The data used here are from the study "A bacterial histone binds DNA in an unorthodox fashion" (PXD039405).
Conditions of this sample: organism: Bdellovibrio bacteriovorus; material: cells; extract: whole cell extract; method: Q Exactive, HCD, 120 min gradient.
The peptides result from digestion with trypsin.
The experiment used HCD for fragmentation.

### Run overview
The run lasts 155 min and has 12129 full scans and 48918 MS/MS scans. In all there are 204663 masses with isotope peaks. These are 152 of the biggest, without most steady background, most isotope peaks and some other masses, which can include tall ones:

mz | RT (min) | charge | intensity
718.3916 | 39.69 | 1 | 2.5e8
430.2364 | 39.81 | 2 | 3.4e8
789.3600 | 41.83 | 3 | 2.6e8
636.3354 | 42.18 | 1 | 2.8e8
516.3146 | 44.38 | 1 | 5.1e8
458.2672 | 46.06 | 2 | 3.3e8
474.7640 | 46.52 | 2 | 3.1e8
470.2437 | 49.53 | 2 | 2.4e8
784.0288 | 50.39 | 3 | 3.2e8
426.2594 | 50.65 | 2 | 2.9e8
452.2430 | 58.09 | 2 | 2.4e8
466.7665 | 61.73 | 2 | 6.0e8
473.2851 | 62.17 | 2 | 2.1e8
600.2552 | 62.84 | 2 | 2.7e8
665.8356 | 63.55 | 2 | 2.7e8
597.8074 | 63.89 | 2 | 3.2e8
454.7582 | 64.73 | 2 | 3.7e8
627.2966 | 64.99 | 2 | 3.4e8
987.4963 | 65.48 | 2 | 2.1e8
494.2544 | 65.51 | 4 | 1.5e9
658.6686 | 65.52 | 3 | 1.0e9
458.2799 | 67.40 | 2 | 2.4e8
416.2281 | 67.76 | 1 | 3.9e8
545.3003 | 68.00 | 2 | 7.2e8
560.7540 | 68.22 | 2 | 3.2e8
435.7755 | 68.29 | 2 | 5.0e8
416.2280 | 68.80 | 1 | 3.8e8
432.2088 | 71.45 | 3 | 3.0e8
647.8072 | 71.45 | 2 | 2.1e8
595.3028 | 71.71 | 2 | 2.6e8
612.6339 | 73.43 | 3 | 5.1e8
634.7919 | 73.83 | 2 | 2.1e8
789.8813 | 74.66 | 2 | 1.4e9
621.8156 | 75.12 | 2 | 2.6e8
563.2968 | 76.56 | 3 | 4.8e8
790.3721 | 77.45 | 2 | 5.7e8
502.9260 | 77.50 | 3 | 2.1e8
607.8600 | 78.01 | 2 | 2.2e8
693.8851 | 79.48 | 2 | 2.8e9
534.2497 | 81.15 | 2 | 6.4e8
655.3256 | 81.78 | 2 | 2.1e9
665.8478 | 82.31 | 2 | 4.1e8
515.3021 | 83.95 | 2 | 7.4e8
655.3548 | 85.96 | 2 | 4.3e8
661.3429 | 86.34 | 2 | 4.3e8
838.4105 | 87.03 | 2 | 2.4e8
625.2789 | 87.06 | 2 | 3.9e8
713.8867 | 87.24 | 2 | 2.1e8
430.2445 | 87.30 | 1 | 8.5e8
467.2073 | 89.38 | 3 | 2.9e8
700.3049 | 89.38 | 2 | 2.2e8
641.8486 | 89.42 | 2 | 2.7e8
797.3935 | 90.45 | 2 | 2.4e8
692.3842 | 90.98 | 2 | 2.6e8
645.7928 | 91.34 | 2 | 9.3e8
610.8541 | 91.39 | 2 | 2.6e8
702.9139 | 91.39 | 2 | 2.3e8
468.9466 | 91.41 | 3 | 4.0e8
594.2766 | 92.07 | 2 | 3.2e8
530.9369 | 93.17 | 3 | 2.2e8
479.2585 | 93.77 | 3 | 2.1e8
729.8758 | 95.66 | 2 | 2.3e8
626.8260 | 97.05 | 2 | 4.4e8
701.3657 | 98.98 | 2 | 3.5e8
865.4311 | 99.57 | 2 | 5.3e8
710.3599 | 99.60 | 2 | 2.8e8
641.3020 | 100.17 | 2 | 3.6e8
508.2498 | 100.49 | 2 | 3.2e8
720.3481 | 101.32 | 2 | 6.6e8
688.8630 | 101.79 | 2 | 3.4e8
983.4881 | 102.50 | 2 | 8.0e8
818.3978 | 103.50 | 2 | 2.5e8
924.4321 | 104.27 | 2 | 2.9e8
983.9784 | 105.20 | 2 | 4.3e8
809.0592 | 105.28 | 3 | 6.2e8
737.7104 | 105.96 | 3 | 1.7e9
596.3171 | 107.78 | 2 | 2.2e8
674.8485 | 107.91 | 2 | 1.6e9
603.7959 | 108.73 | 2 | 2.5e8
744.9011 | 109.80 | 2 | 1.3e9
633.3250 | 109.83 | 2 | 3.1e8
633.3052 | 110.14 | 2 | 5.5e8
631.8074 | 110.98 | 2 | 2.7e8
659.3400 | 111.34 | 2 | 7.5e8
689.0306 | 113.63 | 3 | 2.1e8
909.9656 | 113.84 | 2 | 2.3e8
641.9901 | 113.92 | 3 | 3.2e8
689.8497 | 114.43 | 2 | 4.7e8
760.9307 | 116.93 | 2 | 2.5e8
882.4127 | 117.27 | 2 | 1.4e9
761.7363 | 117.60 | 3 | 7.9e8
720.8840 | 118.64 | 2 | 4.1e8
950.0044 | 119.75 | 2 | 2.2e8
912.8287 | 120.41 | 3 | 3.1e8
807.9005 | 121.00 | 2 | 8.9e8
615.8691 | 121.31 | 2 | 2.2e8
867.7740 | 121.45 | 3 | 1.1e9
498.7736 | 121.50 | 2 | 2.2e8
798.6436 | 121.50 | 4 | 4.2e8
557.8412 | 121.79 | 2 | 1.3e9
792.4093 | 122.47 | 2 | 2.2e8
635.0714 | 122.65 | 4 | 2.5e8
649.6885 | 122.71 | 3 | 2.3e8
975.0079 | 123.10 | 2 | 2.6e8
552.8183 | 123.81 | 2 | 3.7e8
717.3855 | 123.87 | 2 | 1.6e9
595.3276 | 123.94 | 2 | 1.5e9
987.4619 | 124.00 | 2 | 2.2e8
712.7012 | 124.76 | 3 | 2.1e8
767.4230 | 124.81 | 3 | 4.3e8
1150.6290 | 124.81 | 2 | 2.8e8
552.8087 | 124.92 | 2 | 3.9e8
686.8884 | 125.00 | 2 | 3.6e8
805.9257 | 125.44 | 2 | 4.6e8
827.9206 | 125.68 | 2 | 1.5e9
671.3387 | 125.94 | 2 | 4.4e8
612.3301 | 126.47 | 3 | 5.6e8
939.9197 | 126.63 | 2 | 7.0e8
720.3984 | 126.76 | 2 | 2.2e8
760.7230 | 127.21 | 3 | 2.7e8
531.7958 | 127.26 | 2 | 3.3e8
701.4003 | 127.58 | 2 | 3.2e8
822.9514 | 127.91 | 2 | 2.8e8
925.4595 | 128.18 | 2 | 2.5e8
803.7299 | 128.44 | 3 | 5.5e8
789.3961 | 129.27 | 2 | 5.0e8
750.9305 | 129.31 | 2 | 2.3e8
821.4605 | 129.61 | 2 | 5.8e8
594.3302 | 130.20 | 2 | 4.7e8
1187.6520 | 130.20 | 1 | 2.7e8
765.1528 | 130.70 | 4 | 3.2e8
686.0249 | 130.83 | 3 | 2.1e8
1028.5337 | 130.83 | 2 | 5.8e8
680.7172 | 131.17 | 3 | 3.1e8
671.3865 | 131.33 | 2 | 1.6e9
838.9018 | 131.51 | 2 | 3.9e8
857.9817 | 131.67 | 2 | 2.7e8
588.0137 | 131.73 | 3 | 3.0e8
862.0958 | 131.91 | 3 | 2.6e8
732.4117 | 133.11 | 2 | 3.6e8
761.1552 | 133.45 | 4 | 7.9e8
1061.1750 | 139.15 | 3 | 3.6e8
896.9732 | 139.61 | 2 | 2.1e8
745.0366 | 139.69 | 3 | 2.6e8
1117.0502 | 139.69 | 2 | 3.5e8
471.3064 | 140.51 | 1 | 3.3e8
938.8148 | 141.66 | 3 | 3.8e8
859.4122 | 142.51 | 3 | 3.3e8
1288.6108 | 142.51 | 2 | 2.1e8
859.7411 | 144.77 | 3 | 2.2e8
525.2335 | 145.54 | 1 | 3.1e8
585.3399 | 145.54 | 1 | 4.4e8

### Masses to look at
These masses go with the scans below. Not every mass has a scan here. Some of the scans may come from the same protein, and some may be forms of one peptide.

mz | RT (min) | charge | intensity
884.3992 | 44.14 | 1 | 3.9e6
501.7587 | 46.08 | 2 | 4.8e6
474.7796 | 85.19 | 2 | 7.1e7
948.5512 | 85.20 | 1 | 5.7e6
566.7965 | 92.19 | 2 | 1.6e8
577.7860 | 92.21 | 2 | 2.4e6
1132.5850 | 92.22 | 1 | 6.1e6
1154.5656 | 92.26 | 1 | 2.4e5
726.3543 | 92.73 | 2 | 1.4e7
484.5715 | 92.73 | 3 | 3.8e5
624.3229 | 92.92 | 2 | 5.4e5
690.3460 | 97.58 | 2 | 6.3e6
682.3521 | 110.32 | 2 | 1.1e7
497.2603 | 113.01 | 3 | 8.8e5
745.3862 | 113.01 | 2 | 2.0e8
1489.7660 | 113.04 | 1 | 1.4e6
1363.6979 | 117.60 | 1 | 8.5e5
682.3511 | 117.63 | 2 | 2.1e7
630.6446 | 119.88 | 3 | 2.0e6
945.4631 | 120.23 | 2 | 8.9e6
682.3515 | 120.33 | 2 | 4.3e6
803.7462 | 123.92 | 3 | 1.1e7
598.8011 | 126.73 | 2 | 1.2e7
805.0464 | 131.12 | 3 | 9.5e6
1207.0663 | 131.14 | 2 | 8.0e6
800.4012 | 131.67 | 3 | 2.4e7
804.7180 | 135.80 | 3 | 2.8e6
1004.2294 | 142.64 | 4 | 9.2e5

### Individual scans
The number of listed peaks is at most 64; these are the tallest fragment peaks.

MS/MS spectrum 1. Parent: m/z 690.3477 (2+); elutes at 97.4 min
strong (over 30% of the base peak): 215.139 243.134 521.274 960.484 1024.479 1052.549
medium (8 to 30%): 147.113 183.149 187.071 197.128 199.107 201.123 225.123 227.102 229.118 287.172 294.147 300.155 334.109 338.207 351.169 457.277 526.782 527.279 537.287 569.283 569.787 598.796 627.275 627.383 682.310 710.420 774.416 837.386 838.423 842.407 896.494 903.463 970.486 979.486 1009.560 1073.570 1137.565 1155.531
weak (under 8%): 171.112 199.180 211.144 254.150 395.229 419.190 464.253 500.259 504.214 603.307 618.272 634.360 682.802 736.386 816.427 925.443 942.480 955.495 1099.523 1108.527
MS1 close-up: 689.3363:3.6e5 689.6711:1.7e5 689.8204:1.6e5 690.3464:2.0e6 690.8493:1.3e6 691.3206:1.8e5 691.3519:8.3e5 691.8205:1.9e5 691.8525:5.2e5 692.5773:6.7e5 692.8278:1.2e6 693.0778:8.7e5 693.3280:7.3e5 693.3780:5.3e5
Candidate: EILGEM(+15.99)GLGLGM(+15.99)K
Chance of being right: 0.99
Source protein: DNA-directed RNA polymerase subunit alpha (rpoA, Q6MJ36)
Assignments:
147.113  y1
215.139  a2
225.123  b2-H2O
243.134  b2
287.172  y3-CH4SO
294.147  y2
300.155  int LGE
334.109  int GEM(+15.99)
338.207  b3-H2O
351.169  y3
395.229  b4-H2O
457.277  y5-CH4SO
464.253  y4
521.274  y5
537.287  y11-CH4SO^2
569.283  y11^2
569.787  y11^2+i
627.383  y7-CH4SO
634.360  y6
774.416  y8-CH4SO
838.423  y8
903.463  y9-CH4SO
960.484  y10-CH4SO
1024.479  y10
1073.570  y11-CH4SO
1137.565  y11

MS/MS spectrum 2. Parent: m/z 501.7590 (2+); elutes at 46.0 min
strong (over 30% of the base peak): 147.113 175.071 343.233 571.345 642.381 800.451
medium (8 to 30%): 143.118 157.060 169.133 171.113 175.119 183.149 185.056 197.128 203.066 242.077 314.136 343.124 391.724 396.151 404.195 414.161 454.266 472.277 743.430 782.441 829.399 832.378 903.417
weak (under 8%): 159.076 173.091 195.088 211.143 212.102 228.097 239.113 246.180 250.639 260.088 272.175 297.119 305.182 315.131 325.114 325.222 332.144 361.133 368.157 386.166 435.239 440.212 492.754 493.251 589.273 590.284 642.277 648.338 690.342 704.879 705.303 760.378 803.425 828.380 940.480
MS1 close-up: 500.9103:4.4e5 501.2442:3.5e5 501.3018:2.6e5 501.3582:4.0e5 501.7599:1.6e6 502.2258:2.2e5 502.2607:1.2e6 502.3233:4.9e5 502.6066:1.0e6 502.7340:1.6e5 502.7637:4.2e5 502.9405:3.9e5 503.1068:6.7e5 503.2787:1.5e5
Candidate: DSGTAVEPVK
Chance of being right: 0.99
Source protein: PilZ domain-containing protein (Bd3100, Q6MIQ1)
Assignments:
143.118  int AV-CO
147.113  y1
159.076  int GT
169.133  int PV-CO
171.113  int AV
173.091  int TA
175.071  a2
185.056  b2-H2O
197.128  int PV
203.066  b2
242.077  b3-H2O
246.180  y2
260.088  b3
325.222  y3-H2O
343.124  b4-H2O
343.233  y3
361.133  b4
391.724  y8-H2O^2
414.161  b5-H2O
435.239  y9-H2O^2
454.266  y4-H2O
472.277  y4
492.754  prec-H2O^2
493.251  prec-H2O^2+i
571.345  y5
642.277  b7-H2O
642.381  y6
743.430  y7
782.441  y8-H2O
800.451  y8

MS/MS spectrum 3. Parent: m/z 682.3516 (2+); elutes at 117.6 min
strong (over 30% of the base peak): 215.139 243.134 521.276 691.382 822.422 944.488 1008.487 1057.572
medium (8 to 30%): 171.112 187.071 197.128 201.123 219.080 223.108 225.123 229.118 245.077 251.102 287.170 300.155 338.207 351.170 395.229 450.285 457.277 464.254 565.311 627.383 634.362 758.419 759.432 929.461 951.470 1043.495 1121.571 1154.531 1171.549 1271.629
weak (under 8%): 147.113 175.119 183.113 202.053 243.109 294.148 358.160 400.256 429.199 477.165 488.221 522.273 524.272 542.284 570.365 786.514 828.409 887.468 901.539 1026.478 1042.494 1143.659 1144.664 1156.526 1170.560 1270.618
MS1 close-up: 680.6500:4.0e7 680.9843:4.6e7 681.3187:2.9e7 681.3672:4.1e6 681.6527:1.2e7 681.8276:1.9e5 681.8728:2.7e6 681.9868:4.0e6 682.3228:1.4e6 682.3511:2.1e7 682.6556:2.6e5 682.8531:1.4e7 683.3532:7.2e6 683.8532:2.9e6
Compared with scan 1, the neutral mass is about 15.99 Da lighter. Recurring here: scan 1's b2, y1, y2, y3, y4, y5 and y6. Shifted by that mass: that scan's y8 to 822.422, y10 to 1008.487, y11 to 1121.571.
Candidate: EILGEMGLGLGM(+15.99)K
Chance of being right: 0.99
Source protein: DNA-directed RNA polymerase subunit alpha (rpoA, Q6MJ36)
Assignments:
147.113  y1
171.112  int LG
187.071  int GE
215.139  a2
225.123  b2-H2O
243.134  b2
287.170  y3-CH4SO
294.148  y2
300.155  int LGE
338.207  b3-H2O
351.170  y3
395.229  b4-H2O
400.256  y4-CH4SO
457.277  y5-CH4SO
464.254  y4
521.276  y5
524.272  b5-H2O
542.284  b5
570.365  y6-CH4SO
627.383  y7-CH4SO
634.362  y6
691.382  y7
758.419  y8-CH4SO
822.422  y8
887.468  y9-CH4SO
944.488  y10-CH4SO
951.470  y9
1008.487  y10
1057.572  y11-CH4SO
1121.571  y11

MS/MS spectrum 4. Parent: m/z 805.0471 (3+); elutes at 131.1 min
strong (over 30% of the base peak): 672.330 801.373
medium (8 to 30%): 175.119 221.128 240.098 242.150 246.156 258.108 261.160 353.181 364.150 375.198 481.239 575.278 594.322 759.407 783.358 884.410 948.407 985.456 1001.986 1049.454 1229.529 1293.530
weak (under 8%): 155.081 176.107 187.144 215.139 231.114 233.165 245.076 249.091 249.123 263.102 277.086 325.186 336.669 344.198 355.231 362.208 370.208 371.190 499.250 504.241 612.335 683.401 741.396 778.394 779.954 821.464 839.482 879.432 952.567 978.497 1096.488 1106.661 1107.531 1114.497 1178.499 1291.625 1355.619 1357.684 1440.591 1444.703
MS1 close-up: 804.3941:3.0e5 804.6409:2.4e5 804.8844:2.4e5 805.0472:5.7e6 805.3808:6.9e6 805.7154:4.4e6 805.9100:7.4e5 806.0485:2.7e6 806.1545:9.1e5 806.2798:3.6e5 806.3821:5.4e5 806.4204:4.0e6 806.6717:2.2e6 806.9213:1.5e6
Candidate: EQLQIFLTFDETM(+15.99)EPAEEAR
Chance of being right: 0.99
Source protein: DNA-directed RNA polymerase subunit alpha (rpoA, Q6MJ36)
Assignments:
175.119  y1
187.144  int LT-CO
215.139  int LT
221.128  int TF-CO
231.114  int TF-H2O
233.165  int IF-CO
240.098  b2-H2O
242.150  int QL
245.076  int DE
246.156  y2
249.091  int TM(+15.99)
249.123  int TF
258.108  b2
261.160  int IF
263.102  int FD
277.086  int M(+15.99)E
336.669  y6^2
344.198  int FLT-H2O
353.181  b3-H2O
355.231  int LQI
362.208  int FLT
364.150  int TFD
370.208  int QLQ
371.190  b3
375.198  y3
481.239  b4-H2O
499.250  b4
504.241  y4
575.278  y5
594.322  b5-H2O
612.335  b5
672.330  y6
741.396  b6-H2O
759.407  b6
783.358  y7-H2O
801.373  y7
884.410  y8-CH4SO
948.407  y8
985.456  y9-CH4SO
1049.454  y9
1114.497  y10-CH4SO
1178.499  y10
1229.529  y11-CH4SO
1293.530  y11
1440.591  y12

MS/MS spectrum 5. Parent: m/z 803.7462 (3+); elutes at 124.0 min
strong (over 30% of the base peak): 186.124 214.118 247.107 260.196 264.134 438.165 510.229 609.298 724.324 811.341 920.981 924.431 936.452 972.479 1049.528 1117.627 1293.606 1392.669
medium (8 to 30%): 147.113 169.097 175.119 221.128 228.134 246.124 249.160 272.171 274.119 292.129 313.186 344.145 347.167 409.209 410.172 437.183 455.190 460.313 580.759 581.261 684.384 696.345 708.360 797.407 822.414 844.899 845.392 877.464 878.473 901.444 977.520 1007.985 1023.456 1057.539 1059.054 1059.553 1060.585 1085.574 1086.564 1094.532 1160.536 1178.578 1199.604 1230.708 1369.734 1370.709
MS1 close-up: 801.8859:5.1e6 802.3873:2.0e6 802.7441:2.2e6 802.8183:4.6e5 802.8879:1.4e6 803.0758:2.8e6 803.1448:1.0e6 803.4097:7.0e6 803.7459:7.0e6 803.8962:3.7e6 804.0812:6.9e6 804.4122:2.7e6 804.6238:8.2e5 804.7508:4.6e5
Candidate: QYYLSNNGTHIGPFNLETVLK as its M+1 isotope
Chance of being right: 0.99
Source protein: PilZ domain-containing protein (Bd3100, Q6MIQ1)
Assignments:
147.113  y1
260.196  y2
264.134  a2
274.119  b2-H2O
292.129  b2
437.183  b3-H2O
438.165  b3-NH3
455.190  b3
460.313  y4
580.759  b10-H2O^2
581.261  b10-H2O^2+i
684.384  y12^2
797.407  prec-H2O^3
844.899  b15-H2O^2
845.392  b15-NH3^2
877.464  y16^2
901.444  b16-H2O^2
920.981  y17^2
977.520  y18^2
1023.456  b9-H2O
1059.054  y19^2
1059.553  y19^2+i
1117.627  y10
1230.708  y11

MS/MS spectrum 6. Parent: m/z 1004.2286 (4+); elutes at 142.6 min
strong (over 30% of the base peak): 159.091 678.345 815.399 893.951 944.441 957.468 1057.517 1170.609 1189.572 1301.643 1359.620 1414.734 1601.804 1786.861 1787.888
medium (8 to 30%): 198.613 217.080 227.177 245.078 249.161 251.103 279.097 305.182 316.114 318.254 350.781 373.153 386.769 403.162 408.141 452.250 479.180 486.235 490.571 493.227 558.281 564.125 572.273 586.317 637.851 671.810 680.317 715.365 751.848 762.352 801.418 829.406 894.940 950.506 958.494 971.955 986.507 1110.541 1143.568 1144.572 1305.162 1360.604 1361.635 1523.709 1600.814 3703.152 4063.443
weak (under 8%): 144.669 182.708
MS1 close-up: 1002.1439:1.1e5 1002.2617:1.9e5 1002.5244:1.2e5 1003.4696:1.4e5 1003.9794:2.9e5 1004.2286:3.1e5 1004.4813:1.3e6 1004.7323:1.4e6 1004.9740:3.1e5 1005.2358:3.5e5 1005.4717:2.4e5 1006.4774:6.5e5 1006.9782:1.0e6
Candidate: KIESQENQWTDYIYDEALGEWLMLLEHPEFSAK as its M+1 isotope
Chance of being right: 0.99
Source protein: PilZ domain-containing protein (Bd3100, Q6MIQ1)
Assignments:
159.091  W immonium
217.080  int ES
227.177  int LL
245.078  int DE
251.103  int DY-CO
279.097  int DY
305.182  y3
316.114  int DEA
373.153  int GEW
403.162  int WTD
408.141  int YDE
452.250  y4
479.180  int YDEA
486.235  int LGEW
493.227  int TDYI
572.273  b9^2
586.317  b5
671.810  b11-NH3^2
678.345  y6
680.317  b11^2
715.365  b6
815.399  y7
829.406  b7
893.951  y15^2
944.441  y8
950.506  y16^2
957.468  b8
971.955  y32^4
1057.517  y9
1170.609  y10
1189.572  y20^2
1301.643  y11
1359.620  b11
1414.734  y12
1600.814  y13
1601.804  y13+i
1786.861  y15

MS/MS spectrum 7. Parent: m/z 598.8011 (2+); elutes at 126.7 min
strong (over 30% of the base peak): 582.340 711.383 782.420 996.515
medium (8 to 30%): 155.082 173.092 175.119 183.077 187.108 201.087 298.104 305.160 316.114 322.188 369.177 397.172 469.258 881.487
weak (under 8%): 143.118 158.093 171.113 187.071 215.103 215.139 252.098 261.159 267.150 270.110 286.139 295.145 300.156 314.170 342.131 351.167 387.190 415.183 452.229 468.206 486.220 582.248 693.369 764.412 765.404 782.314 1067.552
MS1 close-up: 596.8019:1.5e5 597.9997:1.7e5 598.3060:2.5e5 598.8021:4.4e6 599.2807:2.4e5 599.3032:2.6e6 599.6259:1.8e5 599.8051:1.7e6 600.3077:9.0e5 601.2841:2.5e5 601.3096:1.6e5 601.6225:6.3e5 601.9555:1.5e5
Candidate: EADVAEIFFR
Chance of being right: 0.99
Source protein: PilZ domain-containing protein (Bd3100, Q6MIQ1)
Assignments:
143.118  int VA-CO
158.093  y1-NH3
171.113  int VA
173.092  a2
175.119  y1
183.077  b2-H2O
187.071  int AD
187.108  int DV-CO
201.087  b2
215.103  int DV
261.159  int IF
267.150  int FF-CO
286.139  int ADV
295.145  int FF
298.104  b3-H2O
300.156  int VAE
305.160  y2-NH3
314.170  int AEI
316.114  b3
322.188  y2
387.190  a4
397.172  b4-H2O
415.183  b4
452.229  y3-NH3
468.206  b5-H2O
469.258  y3
486.220  b5
582.340  y4
693.369  y5-H2O
711.383  y5
764.412  y6-H2O
782.420  y6
881.487  y7
996.515  y8
1067.552  y9

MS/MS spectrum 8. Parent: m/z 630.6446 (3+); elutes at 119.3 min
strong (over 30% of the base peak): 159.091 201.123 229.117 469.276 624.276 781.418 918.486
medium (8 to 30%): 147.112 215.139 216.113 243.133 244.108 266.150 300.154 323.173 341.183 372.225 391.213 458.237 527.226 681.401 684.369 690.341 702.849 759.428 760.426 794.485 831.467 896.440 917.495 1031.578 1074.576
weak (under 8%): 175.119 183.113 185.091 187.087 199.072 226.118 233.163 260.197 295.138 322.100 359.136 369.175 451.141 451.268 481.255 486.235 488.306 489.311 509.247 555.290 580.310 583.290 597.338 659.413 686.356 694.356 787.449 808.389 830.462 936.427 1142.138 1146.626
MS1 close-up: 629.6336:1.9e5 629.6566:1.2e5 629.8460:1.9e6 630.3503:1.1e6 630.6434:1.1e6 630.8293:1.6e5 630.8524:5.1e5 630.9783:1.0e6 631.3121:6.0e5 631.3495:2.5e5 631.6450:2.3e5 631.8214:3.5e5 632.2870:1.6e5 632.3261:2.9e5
Candidate: IEGWPPAGWDPSQPPQK
Chance of being right: 0.99
Source protein: DNA-directed RNA polymerase subunit alpha (rpoA, Q6MJ36)
Assignments:
147.112  y1
159.091  W immonium
185.091  int PS
215.139  a2
216.113  int GW-CO
226.118  int QP
243.133  b2
244.108  int GW
266.150  int PPA
300.154  b3
323.173  int QPP
359.136  int GWD
372.225  y3
391.213  y7^2
451.268  y4-H2O
458.237  a4
469.276  y4
486.235  b4
509.247  int PPAGW
527.226  int PAGWD
555.290  a5
580.310  y5-NH3
583.290  b5
597.338  y5
624.276  int PPAGWD
684.369  y6
702.849  y13^2
781.418  y7
808.389  b8
896.440  y8
Likely also present: LDLSAGVDVEIK [z=2] - b2 229.117, y2 260.197, y4 488.306, y7 759.428, y8 830.462, y9 917.495

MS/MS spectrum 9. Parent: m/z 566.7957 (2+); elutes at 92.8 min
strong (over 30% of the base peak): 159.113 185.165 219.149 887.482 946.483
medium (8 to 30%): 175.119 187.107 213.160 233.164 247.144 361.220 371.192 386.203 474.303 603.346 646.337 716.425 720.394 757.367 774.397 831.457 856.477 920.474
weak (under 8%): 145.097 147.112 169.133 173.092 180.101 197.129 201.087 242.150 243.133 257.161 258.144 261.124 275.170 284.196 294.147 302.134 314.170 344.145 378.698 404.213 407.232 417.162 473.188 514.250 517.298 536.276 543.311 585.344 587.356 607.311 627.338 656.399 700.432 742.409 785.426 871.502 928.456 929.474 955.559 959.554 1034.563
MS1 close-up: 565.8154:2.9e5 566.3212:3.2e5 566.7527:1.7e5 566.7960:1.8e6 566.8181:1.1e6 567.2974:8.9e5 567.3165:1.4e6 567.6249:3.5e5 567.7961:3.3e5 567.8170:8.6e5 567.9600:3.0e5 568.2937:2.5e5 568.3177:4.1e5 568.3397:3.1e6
Candidate: SVDDLELSVR
Chance of being right: 0.99
Source protein: DNA-directed RNA polymerase subunit alpha (rpoA, Q6MJ36)
Assignments:
159.113  a2
175.119  y1
187.107  b2
243.133  int LE
257.161  y2-NH3
302.134  b3
344.145  int DDL
361.220  y3
417.162  b4
473.188  int DDLE
474.303  y4
603.346  y5
716.425  y6
831.457  y7
946.483  y8

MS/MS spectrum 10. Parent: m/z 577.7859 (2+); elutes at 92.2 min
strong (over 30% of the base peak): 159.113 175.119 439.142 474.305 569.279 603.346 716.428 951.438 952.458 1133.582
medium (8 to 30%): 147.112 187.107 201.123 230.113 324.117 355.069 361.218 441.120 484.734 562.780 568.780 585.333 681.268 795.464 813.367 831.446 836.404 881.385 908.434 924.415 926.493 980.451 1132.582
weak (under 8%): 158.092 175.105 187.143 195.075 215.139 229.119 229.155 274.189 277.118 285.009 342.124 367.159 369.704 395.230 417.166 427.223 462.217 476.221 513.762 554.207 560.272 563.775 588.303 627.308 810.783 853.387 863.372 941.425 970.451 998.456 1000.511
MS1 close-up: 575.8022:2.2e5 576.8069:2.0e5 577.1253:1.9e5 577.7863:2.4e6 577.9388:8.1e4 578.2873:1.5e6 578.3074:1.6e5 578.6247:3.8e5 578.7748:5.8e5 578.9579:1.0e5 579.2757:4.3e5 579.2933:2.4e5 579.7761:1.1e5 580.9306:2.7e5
Relative to scan 9, the neutral mass is about 21.98 Da heavier. Recurring here: that scan's b2, y1, y3, y4, y5, y6 and y7. Shifted by that mass: that scan's b3 to 324.117, b4 to 439.142.
Candidate: SVDDLELSVR and a sodium ion in place of a proton (+21.982 Da), position not fixed by the fragments
Chance of being right: 0.90
Source protein: DNA-directed RNA polymerase subunit alpha (rpoA, Q6MJ36)
Assignments:
158.092  y1-NH3
159.113  a2
175.119  y1
187.107  b2
201.123  int LS
229.119  int DL
274.189  y2
324.117  b3
361.218  y3
439.142  b4
474.305  y4
476.221  y8-NH3^2
484.734  y8^2
568.780  prec-H2O^2
569.279  prec-NH3^2
585.333  y5-H2O
603.346  y5
681.268  b6
716.428  y6
831.446  y7
853.387  a8
863.372  b8-H2O
881.385  b8
951.438  y8-NH3
952.458  a9
980.451  b9

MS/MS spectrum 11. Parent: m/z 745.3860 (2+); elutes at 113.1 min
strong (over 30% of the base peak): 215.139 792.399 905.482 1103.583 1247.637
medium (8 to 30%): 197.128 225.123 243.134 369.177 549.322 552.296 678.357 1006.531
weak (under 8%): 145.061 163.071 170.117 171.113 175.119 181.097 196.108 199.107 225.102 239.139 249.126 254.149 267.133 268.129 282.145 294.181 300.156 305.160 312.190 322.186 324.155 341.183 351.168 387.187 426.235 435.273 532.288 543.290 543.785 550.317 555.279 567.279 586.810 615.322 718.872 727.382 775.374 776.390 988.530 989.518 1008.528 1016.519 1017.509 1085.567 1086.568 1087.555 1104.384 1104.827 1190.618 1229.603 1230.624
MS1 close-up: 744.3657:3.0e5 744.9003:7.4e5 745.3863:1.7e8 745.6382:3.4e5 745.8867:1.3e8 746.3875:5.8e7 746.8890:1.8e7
Candidate: ELGSPTLNENLFR
Chance of being right: 0.99
Source protein: DNA-directed RNA polymerase subunit alpha (rpoA, Q6MJ36)
Assignments:
145.061  int GS
171.113  int LG
175.119  y1
181.097  int PT-H2O
199.107  int PT
215.139  a2
225.123  b2-H2O
243.134  b2
282.145  b3-H2O
294.181  int PTL-H2O
300.156  b3
305.160  y2-NH3
312.190  int PTL
322.186  y2
369.177  b4-H2O
387.187  b4
426.235  int PTLN
435.273  y3
532.288  y4-NH3
543.290  y9-H2O^2
543.785  y9-NH3^2
552.296  y9^2
555.279  int PTLNE
567.279  b6-H2O
586.810  y10-H2O^2
615.322  y11-H2O^2
678.357  y5
775.374  y6-NH3
792.399  y6
905.482  y7
1006.531  y8
1085.567  y9-H2O
1086.568  y9-H2O+i
1103.583  y9
1190.618  y10
1247.637  y11

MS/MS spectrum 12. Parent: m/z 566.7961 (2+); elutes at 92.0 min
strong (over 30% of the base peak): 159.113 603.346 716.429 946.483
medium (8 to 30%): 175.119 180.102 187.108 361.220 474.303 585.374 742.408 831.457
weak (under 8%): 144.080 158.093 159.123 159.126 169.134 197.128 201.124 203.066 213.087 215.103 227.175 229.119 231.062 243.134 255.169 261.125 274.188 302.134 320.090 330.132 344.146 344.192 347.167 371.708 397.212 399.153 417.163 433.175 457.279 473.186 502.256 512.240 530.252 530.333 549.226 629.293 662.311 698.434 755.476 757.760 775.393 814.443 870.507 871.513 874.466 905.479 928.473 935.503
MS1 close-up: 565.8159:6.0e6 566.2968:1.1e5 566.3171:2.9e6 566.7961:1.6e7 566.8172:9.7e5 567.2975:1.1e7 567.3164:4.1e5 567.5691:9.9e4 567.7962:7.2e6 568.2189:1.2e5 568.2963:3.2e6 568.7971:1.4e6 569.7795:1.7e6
Same precursor as scan 9. Shared peaks include scan 9's b4, y1, y3, y4, y5, y6, y7 and y8.
Candidate: SVDDLELSVR
Chance of being right: 0.99
Source protein: DNA-directed RNA polymerase subunit alpha (rpoA, Q6MJ36)
Assignments:
158.093  y1-NH3
159.113  a2
175.119  y1
187.108  b2
201.124  int LS
203.066  int DD-CO
215.103  int VD
229.119  int DL
231.062  int DD
243.134  int LE
274.188  y2
302.134  b3
330.132  int VDD
344.146  int DDL
344.192  y3-NH3
361.220  y3
399.153  b4-H2O
417.163  b4
457.279  y4-NH3
473.186  int DDLE
474.303  y4
512.240  b5-H2O
603.346  y5
716.429  y6
831.457  y7
928.473  y8-H2O
946.483  y8
Likely also present: IM(+15.99)DGLPVTIR [z=2] - b2 261.125, b4 433.175, y5 585.374, y7 755.476, y8 870.507

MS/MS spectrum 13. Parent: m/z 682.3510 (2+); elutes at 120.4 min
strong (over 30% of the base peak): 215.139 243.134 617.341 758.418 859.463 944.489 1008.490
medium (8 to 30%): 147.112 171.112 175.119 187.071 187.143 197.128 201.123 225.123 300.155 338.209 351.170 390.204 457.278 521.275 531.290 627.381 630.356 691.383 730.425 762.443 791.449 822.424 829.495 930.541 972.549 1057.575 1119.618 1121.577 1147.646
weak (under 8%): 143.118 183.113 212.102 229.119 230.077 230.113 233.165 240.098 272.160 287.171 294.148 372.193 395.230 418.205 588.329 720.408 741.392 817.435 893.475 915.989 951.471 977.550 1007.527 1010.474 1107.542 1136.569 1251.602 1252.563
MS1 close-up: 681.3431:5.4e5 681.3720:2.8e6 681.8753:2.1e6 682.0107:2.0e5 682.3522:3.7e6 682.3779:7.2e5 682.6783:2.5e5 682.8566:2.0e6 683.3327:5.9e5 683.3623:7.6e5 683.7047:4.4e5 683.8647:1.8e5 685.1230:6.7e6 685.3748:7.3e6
Same precursor as scan 3, but 3 min later. Shared peaks include that scan's y2, y3, y5, y7, y8, y9, y10 and y11.
Candidate: EILGEMGLGLGM(+15.99)K
Chance of being right: 0.99
Source protein: DNA-directed RNA polymerase subunit alpha (rpoA, Q6MJ36)
Assignments:
143.118  int LG-CO
147.112  y1
171.112  int LG
187.071  int GE
215.139  a2
225.123  b2-H2O
243.134  b2
287.171  y3-CH4SO
294.148  y2
300.155  int LGE
338.209  b3-H2O
351.170  y3
395.230  b4-H2O
457.278  y5-CH4SO
521.275  y5
617.341  y6-NH3
627.381  y7-CH4SO
691.383  y7
822.424  y8
944.489  y10-CH4SO
951.471  y9
1008.490  y10
1057.575  y11-CH4SO
1121.577  y11

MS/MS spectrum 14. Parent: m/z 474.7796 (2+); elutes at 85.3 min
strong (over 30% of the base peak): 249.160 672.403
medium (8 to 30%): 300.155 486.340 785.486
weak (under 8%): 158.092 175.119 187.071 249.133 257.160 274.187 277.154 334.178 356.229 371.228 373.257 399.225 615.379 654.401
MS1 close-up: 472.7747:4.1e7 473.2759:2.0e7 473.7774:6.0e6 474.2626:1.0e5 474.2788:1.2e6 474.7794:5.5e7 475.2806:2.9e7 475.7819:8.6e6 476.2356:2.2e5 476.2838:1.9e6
Candidate: YIGELVVR
Chance of being right: 0.99
Source protein: DNA-directed RNA polymerase subunit alpha (rpoA, Q6MJ36)
Assignments:
158.092  y1-NH3
175.119  y1
187.071  int GE
249.160  a2
257.160  y2-NH3
274.187  y2
277.154  b2
300.155  int IGE
334.178  b3
356.229  y3-NH3
373.257  y3
399.225  int GELV
486.340  y4
615.379  y5
672.403  y6
785.486  y7

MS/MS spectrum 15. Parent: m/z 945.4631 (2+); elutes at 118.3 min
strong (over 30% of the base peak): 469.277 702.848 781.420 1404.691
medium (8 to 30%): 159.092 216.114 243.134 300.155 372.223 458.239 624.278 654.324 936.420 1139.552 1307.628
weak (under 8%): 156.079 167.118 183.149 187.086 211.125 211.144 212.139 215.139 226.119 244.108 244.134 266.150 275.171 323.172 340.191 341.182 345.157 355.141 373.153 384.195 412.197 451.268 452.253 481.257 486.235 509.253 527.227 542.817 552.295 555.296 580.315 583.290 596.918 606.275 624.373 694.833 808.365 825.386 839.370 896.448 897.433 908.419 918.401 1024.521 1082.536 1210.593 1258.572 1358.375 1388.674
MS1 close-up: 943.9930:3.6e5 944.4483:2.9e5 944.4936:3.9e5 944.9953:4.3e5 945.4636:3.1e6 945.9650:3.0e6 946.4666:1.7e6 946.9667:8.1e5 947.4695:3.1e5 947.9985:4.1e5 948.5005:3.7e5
The same neutral mass as scan 8, at another charge. Recurring here: that scan's b3, b4, b5, y3, y4, y7, y8 and y13^2.
Candidate: IEGWPPAGWDPSQPPQK
Chance of being right: 0.99
Source protein: DNA-directed RNA polymerase subunit alpha (rpoA, Q6MJ36)
Assignments:
159.092  W immonium
215.139  a2
216.114  int GW-CO
226.119  int QP
243.134  b2
244.108  int GW
266.150  int PPA
275.171  y2
300.155  b3
323.172  int QPP
355.141  int EGW-H2O
372.223  y3
373.153  int EGW
412.197  int PAGW
451.268  y4-H2O
452.253  y4-NH3
458.239  a4
469.277  y4
486.235  b4
509.253  int PPAGW
527.227  int PAGWD
555.296  a5
580.315  y5-NH3
583.290  b5
624.278  int PPAGWD
654.324  y12^2
702.848  y13^2
781.420  y7
896.448  y8
1082.536  y9
1139.552  y10
1210.593  y11
1307.628  y12
1404.691  y13

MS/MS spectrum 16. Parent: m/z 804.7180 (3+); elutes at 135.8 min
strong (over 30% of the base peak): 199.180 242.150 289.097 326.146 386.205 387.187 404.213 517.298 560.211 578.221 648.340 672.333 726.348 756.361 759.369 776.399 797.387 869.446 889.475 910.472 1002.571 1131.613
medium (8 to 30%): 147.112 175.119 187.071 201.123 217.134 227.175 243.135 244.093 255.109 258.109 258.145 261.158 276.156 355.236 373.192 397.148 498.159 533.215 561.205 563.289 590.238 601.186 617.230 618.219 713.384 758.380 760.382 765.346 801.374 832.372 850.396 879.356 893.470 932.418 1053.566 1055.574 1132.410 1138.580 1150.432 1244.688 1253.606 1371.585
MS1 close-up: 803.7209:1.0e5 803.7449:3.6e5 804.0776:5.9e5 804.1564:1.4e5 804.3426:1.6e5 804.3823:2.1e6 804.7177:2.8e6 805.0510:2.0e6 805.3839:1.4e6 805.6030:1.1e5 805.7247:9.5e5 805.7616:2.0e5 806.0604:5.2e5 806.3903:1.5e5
Candidate: EGNNYGPFC(+57.02)QLELIQMLQEK as its M+1 isotope
Chance of being right: 0.99
Source protein: PilZ domain-containing protein (Bd3100, Q6MIQ1)
Assignments:
147.112  y1
187.071  b2
199.180  int LI-CO
227.175  int LI
242.150  int QL
243.135  int LE
258.109  int QE
258.145  y2-H2O
276.156  y2
289.097  int C(+57.02)Q
355.236  int LIQ
373.192  int IQM
386.205  y3-H2O
387.187  y3-NH3
397.148  b4-H2O
404.213  y3
517.298  y4
533.215  int PFC(+57.02)Q
560.211  b5-H2O
561.205  b5-NH3
578.221  b5
617.230  b6-H2O
618.219  b6-NH3
648.340  y5
758.380  y6-H2O
759.369  y6-NH3
776.399  y6
879.356  b8
889.475  y7
1002.571  y8
1131.613  y9
1150.432  b10-NH3
1244.688  y10

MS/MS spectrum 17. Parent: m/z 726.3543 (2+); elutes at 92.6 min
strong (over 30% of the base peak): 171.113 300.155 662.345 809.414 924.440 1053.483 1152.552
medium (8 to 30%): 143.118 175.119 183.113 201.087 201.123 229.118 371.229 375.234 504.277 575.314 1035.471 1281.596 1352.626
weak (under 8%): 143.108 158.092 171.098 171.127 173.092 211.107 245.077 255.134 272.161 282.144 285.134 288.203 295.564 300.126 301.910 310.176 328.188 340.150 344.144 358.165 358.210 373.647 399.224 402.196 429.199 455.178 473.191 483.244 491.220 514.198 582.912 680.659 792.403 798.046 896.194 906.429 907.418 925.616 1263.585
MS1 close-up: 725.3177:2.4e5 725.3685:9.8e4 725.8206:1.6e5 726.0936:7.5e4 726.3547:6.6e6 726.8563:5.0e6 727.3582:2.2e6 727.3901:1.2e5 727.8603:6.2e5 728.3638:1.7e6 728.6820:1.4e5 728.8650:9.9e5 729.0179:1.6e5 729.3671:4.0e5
Candidate: VAEVEDFSAESIR
Chance of being right: 0.99
Source protein: PilZ domain-containing protein (Bd3100, Q6MIQ1)
Assignments:
143.118  a2
158.092  y1-NH3
171.113  b2
173.092  int AE-CO
175.119  y1
183.113  int SI-H2O
201.087  int AE
201.123  int SI
211.107  int EV-H2O
229.118  int EV
245.077  int ED
272.161  a3
282.144  b3-H2O
288.203  y2
300.155  b3
344.144  int VED
358.210  y3-NH3
371.229  a4
375.234  y3
399.224  b4
429.199  int AEVE
504.277  y4
575.314  y5
662.345  y6
809.414  y7
906.429  y8-H2O
907.418  y8-NH3
924.440  y8
1035.471  y9-H2O
1053.483  y9
1152.552  y10
1263.585  y11-H2O
1281.596  y11
1352.626  y12

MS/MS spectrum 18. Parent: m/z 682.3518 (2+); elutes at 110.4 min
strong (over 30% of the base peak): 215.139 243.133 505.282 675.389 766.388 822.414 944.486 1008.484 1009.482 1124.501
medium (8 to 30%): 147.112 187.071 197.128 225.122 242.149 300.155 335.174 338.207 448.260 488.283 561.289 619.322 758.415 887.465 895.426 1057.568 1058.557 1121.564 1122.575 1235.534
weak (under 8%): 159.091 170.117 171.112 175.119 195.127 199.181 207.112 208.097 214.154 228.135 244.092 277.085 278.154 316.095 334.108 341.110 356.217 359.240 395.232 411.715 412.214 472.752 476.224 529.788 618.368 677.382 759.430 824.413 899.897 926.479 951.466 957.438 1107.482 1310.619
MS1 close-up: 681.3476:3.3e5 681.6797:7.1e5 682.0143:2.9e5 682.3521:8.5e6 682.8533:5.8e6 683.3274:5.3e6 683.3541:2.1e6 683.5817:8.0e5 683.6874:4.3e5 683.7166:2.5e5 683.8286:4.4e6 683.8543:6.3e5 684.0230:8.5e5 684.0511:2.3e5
The same precursor as scan 3, but 7 min earlier. A modification may sit on another residue here, which would move the fragments between the two sites. Recurring here: that scan's b2, y1, y8, y9, y10 and y11.
Candidate: EILGEM(+15.99)GLGLGMK
Chance of being right: 0.99
Source protein: DNA-directed RNA polymerase subunit alpha (rpoA, Q6MJ36)
Assignments:
147.112  y1
171.112  int LG
187.071  int GE
215.139  a2
225.122  b2-H2O
228.135  int GLG
243.133  b2
277.085  int EM(+15.99)
278.154  y2
300.155  int LGE
316.095  int GEM(+15.99)-H2O
334.108  int GEM(+15.99)
335.174  y3
338.207  b3-H2O
356.217  b3
395.232  b4-H2O
411.715  y8^2
448.260  y4
505.282  y5
561.289  y11^2
618.368  y6
675.389  y7
822.414  y8
887.465  y9-CH4SO
944.486  y10-CH4SO
951.466  y9
1008.484  y10
1057.568  y11-CH4SO
1121.564  y11
1122.575  y11+i
Likely also present: LQDNEFMEALR [z=2] - y1 175.119, b2 242.149, y3 359.240, y4 488.283, y5 619.322, y6 766.388, y8 1009.482, y9 1124.501

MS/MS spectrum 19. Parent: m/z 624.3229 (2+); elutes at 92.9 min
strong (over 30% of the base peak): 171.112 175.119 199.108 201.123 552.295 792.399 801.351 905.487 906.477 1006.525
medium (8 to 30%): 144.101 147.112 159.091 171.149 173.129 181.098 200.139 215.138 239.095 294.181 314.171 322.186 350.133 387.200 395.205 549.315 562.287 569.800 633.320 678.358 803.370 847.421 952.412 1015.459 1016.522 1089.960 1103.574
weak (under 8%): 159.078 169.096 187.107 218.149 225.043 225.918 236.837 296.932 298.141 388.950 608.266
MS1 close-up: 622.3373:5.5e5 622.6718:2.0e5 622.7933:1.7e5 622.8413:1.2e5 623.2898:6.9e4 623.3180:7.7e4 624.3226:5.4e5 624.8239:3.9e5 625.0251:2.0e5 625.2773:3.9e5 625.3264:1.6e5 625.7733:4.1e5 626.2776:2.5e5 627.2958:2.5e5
Against scan 11, this peptide measures about 242.13 Da lighter. The peaks in common include scan 11's y1, y2, y5, y6, y7, y8, y9 and y9^2.
Candidate: GSPTLNENLFR
Chance of being right: 0.99
Source protein: DNA-directed RNA polymerase subunit alpha (rpoA, Q6MJ36)
Assignments:
171.112  int PT-CO
175.119  y1
181.098  int PT-H2O
199.108  int PT
215.138  int TL
322.186  y2
549.315  y4
552.295  y9^2
678.358  y5
792.399  y6
905.487  y7
1006.525  y8
1103.574  y9

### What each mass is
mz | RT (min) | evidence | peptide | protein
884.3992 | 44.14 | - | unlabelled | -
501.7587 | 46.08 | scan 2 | DSGTAVEPVK | PilZ domain-containing protein (Q6MIQ1)
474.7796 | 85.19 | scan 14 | YIGELVVR | rpoA
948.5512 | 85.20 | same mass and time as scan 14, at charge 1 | YIGELVVR | rpoA
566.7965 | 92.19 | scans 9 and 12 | SVDDLELSVR | rpoA
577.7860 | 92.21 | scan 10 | SVDDLELSVR, carrying a sodium ion in place of a proton (+21.982 Da) at an undetermined site | rpoA
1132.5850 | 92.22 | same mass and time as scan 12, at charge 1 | SVDDLELSVR | rpoA
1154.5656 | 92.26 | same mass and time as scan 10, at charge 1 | SVDDLELSVR plus a sodium ion in place of a proton (+21.982 Da), site not determined | rpoA
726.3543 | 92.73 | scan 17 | VAEVEDFSAESIR | PilZ domain-containing protein (Q6MIQ1)
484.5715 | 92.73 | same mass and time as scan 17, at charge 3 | VAEVEDFSAESIR | PilZ domain-containing protein (Q6MIQ1)
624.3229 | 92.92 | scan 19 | GSPTLNENLFR | rpoA
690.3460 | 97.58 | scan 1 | EILGEM(+15.99)GLGLGM(+15.99)K | rpoA
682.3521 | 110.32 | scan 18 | EILGEM(+15.99)GLGLGMK | rpoA
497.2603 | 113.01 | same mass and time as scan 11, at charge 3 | ELGSPTLNENLFR | rpoA
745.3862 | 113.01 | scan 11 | ELGSPTLNENLFR | rpoA
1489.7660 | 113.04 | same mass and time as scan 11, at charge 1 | ELGSPTLNENLFR | rpoA
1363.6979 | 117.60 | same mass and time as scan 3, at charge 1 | EILGEMGLGLGM(+15.99)K | rpoA
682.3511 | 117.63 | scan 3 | EILGEMGLGLGM(+15.99)K | rpoA
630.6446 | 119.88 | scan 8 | IEGWPPAGWDPSQPPQK | rpoA
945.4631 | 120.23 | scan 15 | IEGWPPAGWDPSQPPQK | rpoA
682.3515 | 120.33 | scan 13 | EILGEMGLGLGM(+15.99)K | rpoA
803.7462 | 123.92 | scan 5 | QYYLSNNGTHIGPFNLETVLK as its M+1 isotope | PilZ domain-containing protein (Q6MIQ1)
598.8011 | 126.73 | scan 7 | EADVAEIFFR | PilZ domain-containing protein (Q6MIQ1)
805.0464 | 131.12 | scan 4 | EQLQIFLTFDETM(+15.99)EPAEEAR | rpoA
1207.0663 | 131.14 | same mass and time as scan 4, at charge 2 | EQLQIFLTFDETM(+15.99)EPAEEAR | rpoA
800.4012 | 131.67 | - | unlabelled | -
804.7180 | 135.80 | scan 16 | EGNNYGPFC(+57.02)QLELIQMLQEK as its M+1 isotope | PilZ domain-containing protein (Q6MIQ1)
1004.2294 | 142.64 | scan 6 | KIESQENQWTDYIYDEALGEWLMLLEHPEFSAK as its M+1 isotope | PilZ domain-containing protein (Q6MIQ1)

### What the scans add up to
- Scans 1, 3, 4, 8, 9, 10, 11, 12, 13, 14, 15, 18 and 19: 7 peptides of DNA-directed RNA polymerase subunit alpha (rpoA, Q6MJ36). These scans cover residues 227-269, 281-288 and 309-338 of its 343 residues.
- Scans 2, 5, 6, 7, 16 and 17: 6 peptides of PilZ domain-containing protein (Bd3100, Q6MIQ1). These scans cover residues 16-69, 101-120, 139-151, 158-167 and 242-251 of its 275 residues.